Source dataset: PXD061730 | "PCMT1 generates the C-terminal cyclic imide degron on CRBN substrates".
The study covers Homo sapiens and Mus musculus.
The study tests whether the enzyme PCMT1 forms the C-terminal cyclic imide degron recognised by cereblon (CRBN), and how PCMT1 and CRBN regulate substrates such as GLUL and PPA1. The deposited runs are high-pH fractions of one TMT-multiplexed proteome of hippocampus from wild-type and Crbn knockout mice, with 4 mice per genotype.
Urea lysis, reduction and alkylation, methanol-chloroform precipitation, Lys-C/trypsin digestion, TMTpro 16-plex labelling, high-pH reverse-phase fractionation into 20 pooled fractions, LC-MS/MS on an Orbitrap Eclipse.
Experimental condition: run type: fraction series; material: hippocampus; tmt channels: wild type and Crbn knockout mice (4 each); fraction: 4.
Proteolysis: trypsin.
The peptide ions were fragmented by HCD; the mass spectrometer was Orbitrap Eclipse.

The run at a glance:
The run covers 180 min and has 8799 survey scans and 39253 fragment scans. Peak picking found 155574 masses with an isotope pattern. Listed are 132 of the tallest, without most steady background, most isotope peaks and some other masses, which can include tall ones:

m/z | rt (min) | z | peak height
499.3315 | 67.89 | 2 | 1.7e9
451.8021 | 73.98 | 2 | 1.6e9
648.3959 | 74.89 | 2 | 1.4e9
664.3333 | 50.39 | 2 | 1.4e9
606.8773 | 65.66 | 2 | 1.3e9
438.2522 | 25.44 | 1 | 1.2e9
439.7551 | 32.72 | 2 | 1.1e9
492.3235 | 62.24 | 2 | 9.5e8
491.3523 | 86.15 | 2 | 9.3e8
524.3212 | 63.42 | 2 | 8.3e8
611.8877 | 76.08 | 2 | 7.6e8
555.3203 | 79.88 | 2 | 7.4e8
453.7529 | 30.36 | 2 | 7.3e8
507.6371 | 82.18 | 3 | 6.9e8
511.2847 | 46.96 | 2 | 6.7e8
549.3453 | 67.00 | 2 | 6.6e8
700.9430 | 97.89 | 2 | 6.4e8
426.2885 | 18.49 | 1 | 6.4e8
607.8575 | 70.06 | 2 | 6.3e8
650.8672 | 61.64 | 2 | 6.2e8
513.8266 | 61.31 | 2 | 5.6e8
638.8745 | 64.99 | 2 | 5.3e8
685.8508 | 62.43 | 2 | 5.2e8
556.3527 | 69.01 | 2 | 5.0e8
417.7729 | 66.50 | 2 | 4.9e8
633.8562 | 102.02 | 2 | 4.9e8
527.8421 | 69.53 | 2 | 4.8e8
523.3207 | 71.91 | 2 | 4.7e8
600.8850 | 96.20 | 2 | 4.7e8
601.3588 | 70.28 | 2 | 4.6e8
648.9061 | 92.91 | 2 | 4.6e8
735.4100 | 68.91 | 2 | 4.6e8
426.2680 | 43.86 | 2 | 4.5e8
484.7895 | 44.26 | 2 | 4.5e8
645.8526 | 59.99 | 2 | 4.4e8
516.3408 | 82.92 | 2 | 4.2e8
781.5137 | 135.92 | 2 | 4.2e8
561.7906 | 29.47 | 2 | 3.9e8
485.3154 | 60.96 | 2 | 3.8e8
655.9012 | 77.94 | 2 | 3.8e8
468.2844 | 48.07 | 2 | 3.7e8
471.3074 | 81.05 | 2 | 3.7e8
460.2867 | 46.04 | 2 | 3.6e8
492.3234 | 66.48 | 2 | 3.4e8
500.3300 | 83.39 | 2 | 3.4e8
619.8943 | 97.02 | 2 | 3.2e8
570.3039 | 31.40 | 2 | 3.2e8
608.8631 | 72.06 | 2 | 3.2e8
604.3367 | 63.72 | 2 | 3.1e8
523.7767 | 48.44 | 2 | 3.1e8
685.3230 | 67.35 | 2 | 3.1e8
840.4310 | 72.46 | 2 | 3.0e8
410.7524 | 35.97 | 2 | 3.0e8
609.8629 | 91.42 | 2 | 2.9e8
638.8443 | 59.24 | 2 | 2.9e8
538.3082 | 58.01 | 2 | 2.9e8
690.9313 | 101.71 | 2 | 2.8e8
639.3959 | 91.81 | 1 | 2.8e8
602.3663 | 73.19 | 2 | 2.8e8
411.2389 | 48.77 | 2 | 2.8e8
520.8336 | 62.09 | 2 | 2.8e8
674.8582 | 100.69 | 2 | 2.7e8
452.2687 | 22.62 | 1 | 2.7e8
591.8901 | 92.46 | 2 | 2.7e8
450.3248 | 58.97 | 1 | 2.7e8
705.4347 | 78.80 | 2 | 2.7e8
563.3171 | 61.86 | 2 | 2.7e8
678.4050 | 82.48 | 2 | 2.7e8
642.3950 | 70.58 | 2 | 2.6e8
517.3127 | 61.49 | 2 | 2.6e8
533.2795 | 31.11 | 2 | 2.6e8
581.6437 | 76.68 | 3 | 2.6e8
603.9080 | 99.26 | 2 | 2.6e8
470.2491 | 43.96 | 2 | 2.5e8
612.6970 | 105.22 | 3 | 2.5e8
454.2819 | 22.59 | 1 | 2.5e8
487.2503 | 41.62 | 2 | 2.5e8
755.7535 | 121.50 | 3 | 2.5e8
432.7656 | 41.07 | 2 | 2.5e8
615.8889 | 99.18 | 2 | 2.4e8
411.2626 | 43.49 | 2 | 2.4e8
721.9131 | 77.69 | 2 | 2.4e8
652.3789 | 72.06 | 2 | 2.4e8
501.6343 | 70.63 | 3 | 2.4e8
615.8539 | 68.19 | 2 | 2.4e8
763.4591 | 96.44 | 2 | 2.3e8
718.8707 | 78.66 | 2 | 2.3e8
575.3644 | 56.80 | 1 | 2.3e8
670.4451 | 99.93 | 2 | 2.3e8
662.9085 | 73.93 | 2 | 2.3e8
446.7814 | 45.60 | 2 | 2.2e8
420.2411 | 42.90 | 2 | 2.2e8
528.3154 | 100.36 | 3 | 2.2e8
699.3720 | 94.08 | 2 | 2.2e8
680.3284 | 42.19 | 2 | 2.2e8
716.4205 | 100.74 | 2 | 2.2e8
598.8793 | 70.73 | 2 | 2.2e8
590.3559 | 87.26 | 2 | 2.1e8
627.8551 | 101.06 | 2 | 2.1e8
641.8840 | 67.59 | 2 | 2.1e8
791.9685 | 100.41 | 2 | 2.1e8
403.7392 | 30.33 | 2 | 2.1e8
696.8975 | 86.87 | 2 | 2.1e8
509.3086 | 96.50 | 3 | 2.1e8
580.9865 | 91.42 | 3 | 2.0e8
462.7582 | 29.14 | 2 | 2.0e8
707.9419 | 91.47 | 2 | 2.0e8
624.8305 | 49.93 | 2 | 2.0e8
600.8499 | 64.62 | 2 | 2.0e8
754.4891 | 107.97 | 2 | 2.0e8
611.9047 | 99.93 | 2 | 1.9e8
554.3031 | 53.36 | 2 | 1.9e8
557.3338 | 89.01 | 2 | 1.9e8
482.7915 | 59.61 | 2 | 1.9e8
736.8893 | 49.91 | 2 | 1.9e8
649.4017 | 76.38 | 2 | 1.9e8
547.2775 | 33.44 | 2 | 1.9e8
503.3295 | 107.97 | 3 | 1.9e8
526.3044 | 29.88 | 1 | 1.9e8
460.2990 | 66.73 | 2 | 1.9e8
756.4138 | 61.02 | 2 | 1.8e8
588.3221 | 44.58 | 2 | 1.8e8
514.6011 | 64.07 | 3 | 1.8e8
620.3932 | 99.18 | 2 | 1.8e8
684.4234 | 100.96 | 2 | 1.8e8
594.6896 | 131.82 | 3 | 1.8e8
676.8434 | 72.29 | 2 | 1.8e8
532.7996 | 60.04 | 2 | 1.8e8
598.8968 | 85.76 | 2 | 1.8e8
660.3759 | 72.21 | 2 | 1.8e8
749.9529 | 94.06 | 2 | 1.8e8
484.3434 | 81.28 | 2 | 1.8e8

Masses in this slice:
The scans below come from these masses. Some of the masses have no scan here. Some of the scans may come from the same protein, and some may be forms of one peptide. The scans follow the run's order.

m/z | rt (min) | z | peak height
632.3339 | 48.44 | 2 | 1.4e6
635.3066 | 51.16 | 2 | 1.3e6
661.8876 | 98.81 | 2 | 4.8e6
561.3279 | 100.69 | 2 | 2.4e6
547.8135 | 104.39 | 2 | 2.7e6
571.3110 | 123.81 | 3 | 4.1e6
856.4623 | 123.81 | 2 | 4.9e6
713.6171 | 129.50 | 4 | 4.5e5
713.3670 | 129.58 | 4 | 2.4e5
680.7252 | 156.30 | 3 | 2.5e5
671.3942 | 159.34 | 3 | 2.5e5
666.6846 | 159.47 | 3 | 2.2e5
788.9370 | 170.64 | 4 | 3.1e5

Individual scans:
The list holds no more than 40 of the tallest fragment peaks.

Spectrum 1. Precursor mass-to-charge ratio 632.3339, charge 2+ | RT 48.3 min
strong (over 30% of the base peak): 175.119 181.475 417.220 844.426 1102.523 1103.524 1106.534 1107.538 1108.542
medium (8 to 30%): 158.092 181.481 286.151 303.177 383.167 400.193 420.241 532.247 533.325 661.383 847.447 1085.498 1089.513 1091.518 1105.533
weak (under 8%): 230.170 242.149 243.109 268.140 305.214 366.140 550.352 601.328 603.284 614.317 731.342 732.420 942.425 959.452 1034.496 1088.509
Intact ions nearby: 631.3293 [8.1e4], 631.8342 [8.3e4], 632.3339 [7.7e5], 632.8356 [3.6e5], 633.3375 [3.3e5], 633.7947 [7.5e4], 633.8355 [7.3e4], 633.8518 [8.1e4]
Leading candidate: (tmtpro)-DLQADNQR
P(correct): 0.99
Other possibilities: none close
Protein: Nuclear distribution protein nudE-like 1 (Ndel1, Q9ERR1)
Ion assignments: y1-NH3 (158.092) | y1 (175.119) | LQ internal (242.149) | NQ internal (243.109) | y2-NH3 (286.151) | y2 (303.177) | whole tag (305.214) | y3-NH3 (400.193) | y3 (417.220) | b1 (420.241) | y4 (532.247) | b2 (533.325) | y5 (603.284) | b3 (661.383) | y6 (731.342) | b4 (732.420) | y7 (844.426) | b5 (847.447)

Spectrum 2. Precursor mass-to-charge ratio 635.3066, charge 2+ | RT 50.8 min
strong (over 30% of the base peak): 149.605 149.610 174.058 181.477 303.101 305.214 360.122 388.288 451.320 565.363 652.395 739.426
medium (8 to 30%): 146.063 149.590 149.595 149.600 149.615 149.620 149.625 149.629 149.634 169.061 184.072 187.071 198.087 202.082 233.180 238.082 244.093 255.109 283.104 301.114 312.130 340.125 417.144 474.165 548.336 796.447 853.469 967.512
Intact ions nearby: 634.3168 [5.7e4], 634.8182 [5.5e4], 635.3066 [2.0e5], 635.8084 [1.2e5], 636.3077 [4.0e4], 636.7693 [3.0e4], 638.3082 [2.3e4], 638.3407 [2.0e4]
Leading candidate: (ac)-MEGGGGSSNK(tmtpro)
P(correct): 0.99
Other possibilities: none close
Protein: Mitochondrial import inner membrane translocase subunit TIM23 (Timm23, Q9CXU4)
Ion assignments: a1 (146.063) | EG-H2O internal (169.061) | b1 (174.058) | SN-H2O internal (184.072) | EG internal (187.071) | SN internal (202.082) | EGG internal (244.093) | EGGG internal (301.114) | b2 (303.101) | whole tag (305.214) | b3 (360.122) | b4 (417.144) | y1 (451.320) | b5 (474.165) | y2-NH3 (548.336) | y2 (565.363) | y3 (652.395) | y4 (739.426) | y5 (796.447) | y6 (853.469) | y8 (967.512)

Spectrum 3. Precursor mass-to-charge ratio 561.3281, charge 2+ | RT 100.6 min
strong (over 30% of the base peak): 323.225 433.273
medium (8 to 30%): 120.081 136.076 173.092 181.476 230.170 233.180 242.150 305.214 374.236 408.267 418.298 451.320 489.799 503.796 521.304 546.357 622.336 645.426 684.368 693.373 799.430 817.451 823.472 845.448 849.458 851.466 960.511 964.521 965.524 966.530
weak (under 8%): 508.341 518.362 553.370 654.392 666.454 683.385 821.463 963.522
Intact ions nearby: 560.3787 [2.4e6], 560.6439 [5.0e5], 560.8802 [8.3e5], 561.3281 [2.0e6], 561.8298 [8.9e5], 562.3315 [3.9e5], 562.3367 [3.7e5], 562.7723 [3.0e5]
Leading candidate: not identified

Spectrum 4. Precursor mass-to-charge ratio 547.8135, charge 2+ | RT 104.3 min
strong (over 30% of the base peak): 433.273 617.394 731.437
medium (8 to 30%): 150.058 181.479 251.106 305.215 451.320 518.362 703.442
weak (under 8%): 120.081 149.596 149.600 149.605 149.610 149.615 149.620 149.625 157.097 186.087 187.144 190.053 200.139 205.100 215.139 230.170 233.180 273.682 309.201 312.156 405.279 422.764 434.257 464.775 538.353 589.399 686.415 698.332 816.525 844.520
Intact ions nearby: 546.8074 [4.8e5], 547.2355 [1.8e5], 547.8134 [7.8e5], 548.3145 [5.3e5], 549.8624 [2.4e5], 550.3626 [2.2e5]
Leading candidate: (tmtpro)-QLANITM
P(correct): 0.95
Other possibilities: none close
Protein: WD repeat-containing protein 7 (Wdr7, Q920I9)
Ion assignments: y1 (150.058) | AN internal (186.087) | IT-CO internal (187.144) | IT internal (215.139) | y2 (251.106) | whole tag (305.215) | a1 (405.279) | b1 (433.273) | a2 (518.362) | a3 (589.399) | b3 (617.394) | a4 (703.442) | b4 (731.437) | a5 (816.525) | b5 (844.520)

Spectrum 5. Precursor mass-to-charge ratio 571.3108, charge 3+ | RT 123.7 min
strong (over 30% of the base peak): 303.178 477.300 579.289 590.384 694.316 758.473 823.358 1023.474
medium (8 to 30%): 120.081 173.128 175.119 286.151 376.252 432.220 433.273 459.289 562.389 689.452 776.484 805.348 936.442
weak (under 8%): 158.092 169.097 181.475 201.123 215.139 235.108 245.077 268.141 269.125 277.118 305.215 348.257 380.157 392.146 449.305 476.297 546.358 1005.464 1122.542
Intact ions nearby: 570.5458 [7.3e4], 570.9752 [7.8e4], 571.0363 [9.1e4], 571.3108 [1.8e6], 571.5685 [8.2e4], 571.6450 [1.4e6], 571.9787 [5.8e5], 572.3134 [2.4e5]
Leading candidate: (tmtpro)-ATIVSLEDFEQR
P(correct): 0.99
Other possibilities: none close
Protein: Nuclear distribution protein nudE-like 1 (Ndel1, Q9ERR1)
Ion assignments: immonium F (120.081) | y1-NH3 (158.092) | SL-CO internal (173.128) | y1 (175.119) | SL internal (201.123) | TI internal (215.139) | ED internal (245.077) | FE internal (277.118) | y2-NH3 (286.151) | y2 (303.178) | whole tag (305.215) | a1 (348.257) | b1 (376.252) | EDF internal (392.146) | y3 (432.220) | a2 (449.305) | b2-H2O (459.289) | b2 (477.300) | a3 (562.389) | y4 (579.289) | b3 (590.384) | b4 (689.452) | y5 (694.316) | b5-H2O (758.473) | b5 (776.484) | y6-H2O (805.348) | y6 (823.358) | y7 (936.442) | y8-H2O (1005.464) | y8 (1023.474) | y9 (1122.542)

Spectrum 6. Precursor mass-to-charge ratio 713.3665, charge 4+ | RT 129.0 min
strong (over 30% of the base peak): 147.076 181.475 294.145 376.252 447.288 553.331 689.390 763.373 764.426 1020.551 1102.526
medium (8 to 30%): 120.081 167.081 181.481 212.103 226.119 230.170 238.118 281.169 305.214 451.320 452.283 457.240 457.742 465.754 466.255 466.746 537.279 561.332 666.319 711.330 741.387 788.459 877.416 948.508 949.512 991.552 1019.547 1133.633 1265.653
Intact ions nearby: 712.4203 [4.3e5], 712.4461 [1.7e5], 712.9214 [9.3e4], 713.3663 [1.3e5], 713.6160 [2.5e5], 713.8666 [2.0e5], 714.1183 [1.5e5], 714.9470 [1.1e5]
Leading candidate: (tmtpro)-AANQVEETLHTHLPQNPETNFR
P(correct): 0.90
Other possibilities: none close
Protein: Zinc finger MYM-type protein 4 (Zmym4, A2A791)
Ion assignments: immonium F (120.081) | whole tag (305.214) | b1 (376.252) | b2 (447.288) | y4 (537.279) | b3 (561.332) | y5 (666.319) | b4 (689.390) | b11-NH3 2+ (741.387) | y6 (763.373) | b5 (788.459) | y7 (877.416) | y9 (1102.526)

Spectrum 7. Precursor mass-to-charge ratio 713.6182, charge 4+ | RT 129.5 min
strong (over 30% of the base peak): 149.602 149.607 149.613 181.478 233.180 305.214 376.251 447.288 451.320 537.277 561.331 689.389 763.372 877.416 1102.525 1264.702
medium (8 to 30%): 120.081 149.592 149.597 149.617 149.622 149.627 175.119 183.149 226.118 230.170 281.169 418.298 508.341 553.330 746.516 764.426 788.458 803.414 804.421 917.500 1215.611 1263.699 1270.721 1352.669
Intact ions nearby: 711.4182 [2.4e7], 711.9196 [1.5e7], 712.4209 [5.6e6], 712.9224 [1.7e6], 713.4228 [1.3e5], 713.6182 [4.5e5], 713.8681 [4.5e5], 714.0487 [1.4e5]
Leading candidate: (tmtpro)-AANQVEETLHTHLPQNPETNFR picked at isotope +1
P(correct): 0.99
Other possibilities: none close
Protein: Zinc finger MYM-type protein 4 (Zmym4, A2A791)
Ion assignments: immonium F (120.081) | y1 (175.119) | PQ internal (226.118) | whole tag (305.214) | b1 (376.251) | b2 (447.288) | y4 (537.277) | b3 (561.331) | b4 (689.389) | y6 (763.372) | b5 (788.458) | y7 (877.416) | b6 (917.500) | y9 (1102.525) | y10 (1215.611) | y11 (1352.669)

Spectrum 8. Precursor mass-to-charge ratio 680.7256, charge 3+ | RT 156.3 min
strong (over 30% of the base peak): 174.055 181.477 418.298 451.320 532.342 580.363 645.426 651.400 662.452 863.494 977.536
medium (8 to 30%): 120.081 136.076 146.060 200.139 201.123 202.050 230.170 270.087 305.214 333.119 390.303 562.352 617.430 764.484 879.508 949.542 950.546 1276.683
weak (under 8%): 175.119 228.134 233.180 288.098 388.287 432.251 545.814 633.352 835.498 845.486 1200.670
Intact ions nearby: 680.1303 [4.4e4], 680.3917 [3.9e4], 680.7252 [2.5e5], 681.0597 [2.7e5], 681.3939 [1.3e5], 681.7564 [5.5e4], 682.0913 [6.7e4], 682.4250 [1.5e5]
Leading candidate: (tmtpro)-LNIW(diox)NIADIAEK(tmtpro)
P(correct): 0.90
Other possibilities: none close
Protein: WD repeat-containing protein 7 (Wdr7, Q920I9)
Ion assignments: NI-CO internal (200.139) | NI internal (228.134) | whole tag (305.214) | W(diox)N internal (333.119) | a1 (390.303) | b1 (418.298) | y1 (451.320) | b2 (532.342) | y2-H2O (562.352) | y2 (580.363) | a3 (617.430) | b3 (645.426) | y3 (651.400) | y4 (764.484) | a4 (835.498) | b4-H2O (845.486) | b4 (863.494) | y5 (879.508) | a5 (949.542) | y6 (950.546) | b5 (977.536) | b8 (1276.683)

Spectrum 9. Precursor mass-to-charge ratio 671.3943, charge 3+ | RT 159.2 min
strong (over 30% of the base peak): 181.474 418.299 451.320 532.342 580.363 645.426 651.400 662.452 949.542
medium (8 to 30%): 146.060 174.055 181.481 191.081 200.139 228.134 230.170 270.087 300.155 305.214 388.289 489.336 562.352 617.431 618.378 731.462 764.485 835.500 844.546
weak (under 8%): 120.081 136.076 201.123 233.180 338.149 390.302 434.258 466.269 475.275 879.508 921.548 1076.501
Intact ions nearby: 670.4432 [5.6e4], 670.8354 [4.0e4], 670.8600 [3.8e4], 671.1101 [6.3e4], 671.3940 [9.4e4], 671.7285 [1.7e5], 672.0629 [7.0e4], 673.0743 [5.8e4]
Against scan 8, this peptide measures about 27.99 Da lighter. Shared peaks include that scan's b1, b2, b3, y1, y2, y3, y4 and y5. Moved by the same mass: scan 8's b4 to 835.500, b5 to 949.542.
Leading candidate: (tmtpro)-LNIW(kyn)NIADIAEK(tmtpro)
P(correct): 0.90
Other possibilities: none close
Protein: WD repeat-containing protein 7 (Wdr7, Q920I9)
Ion assignments: NI-CO internal (200.139) | NI internal (228.134) | IAD internal (300.155) | whole tag (305.214) | a1 (390.302) | b1 (418.299) | y1 (451.320) | b2 (532.342) | y2-H2O (562.352) | y2 (580.363) | a3 (617.431) | b3 (645.426) | y3 (651.400) | y4 (764.485) | b4 (835.500) | y5 (879.508) | a5 (921.548) | b5 (949.542)

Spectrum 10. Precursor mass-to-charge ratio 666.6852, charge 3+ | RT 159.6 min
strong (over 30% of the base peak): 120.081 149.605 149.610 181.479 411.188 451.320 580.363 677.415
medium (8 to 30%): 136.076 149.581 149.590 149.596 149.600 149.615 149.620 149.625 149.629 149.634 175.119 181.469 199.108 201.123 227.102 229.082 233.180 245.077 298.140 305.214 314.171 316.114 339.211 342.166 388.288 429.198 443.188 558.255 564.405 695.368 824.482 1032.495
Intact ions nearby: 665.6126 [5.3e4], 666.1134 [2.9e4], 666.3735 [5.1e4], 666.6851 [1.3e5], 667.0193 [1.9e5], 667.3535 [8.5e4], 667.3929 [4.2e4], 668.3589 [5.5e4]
Leading candidate: (ac)-ADLSFIEDAVAFPEK(tmtpro)
P(correct): 0.99
Other possibilities: none close
Protein: Carbonic anhydrase-related protein (Ca8, P28651)
Ion assignments: immonium F (120.081) | PE-CO internal (199.108) | LS internal (201.123) | PE internal (227.102) | b2 (229.082) | ED internal (245.077) | whole tag (305.214) | a3 (314.171) | EDA internal (316.114) | y3 2+ (339.211) | b3 (342.166) | b4-H2O (411.188) | b4 (429.198) | y1 (451.320) | b5-H2O (558.255) | y2 (580.363) | y3 (677.415) | y4 (824.482)

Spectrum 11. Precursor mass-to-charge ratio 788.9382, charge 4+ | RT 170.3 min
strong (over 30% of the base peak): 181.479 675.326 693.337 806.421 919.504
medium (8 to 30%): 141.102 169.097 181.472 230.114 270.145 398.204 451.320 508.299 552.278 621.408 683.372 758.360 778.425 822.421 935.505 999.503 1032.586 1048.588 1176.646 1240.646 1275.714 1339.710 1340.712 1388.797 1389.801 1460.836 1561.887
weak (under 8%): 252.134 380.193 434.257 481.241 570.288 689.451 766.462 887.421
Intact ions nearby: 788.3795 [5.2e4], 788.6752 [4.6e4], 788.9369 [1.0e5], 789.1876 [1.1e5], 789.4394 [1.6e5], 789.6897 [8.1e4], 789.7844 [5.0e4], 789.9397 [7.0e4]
Leading candidate: (tmtpro)-EDGSIIIVPATQTAIVQLLQGEHM(ox)LR
P(correct): 0.90
Other possibilities: none close
Protein: WD repeat-containing protein 7 (Wdr7, Q920I9)
Ion assignments: PA-CO internal (141.102) | PA internal (169.097) | TQ internal (230.114) | PAT-H2O internal (252.134) | PAT internal (270.145) | PATQ internal (398.204) | b1 (434.257) | y4-CH4SO (508.299) | PATQTA internal (570.288) | b4-H2O (675.326) | b4 (693.337) | y6 (758.360) | a5 (778.425) | b5 (806.421) | y7-CH4SO (822.421) | b6 (919.504) | y8-CH4SO (935.505) | y8 (999.503) | b7 (1032.586) | y9-CH4SO (1048.588) | y10-CH4SO (1176.646) | y10 (1240.646) | y11-CH4SO (1275.714) | y11 (1339.710) | y11 iso1 (1340.712) | y12-CH4SO (1388.797) | y12-CH4SO iso1 (1389.801)

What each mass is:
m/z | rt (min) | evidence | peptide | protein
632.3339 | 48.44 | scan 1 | (tmtpro)-DLQADNQR | Ndel1
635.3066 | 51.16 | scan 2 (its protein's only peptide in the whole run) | (ac)-MEGGGGSSNK(tmtpro) | Timm23 (rests on one peptide)
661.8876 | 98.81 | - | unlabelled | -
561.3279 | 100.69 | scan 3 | unlabelled | -
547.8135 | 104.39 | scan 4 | (tmtpro)-QLANITM | Wdr7
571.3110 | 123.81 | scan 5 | (tmtpro)-ATIVSLEDFEQR | Ndel1
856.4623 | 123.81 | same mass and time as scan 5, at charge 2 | (tmtpro)-ATIVSLEDFEQR | Ndel1
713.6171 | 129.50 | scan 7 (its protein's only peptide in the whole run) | (tmtpro)-AANQVEETLHTHLPQNPETNFR picked at isotope +1 | Zmym4 (rests on one peptide)
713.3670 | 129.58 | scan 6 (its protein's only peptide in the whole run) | (tmtpro)-AANQVEETLHTHLPQNPETNFR | Zmym4 (rests on one peptide)
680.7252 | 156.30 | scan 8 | (tmtpro)-LNIW(diox)NIADIAEK(tmtpro) | Wdr7
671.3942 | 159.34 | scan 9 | (tmtpro)-LNIW(kyn)NIADIAEK(tmtpro) | Wdr7
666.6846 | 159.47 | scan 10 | (ac)-ADLSFIEDAVAFPEK(tmtpro) | Ca8
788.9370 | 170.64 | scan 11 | (tmtpro)-EDGSIIIVPATQTAIVQLLQGEHM(ox)LR | Wdr7

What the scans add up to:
- Scans 1 and 5: 2 peptides of Nuclear distribution protein nudE-like 1 (Ndel1, Q9ERR1). These scans cover residues 64-71 and 131-142 of its 345 residues.
- Scans 4, 8, 9 and 11: 3 peptides of WD repeat-containing protein 7 (Wdr7, Q920I9). These scans cover residues 353-364, 426-451 and 1234-1240 of its 1489 residues.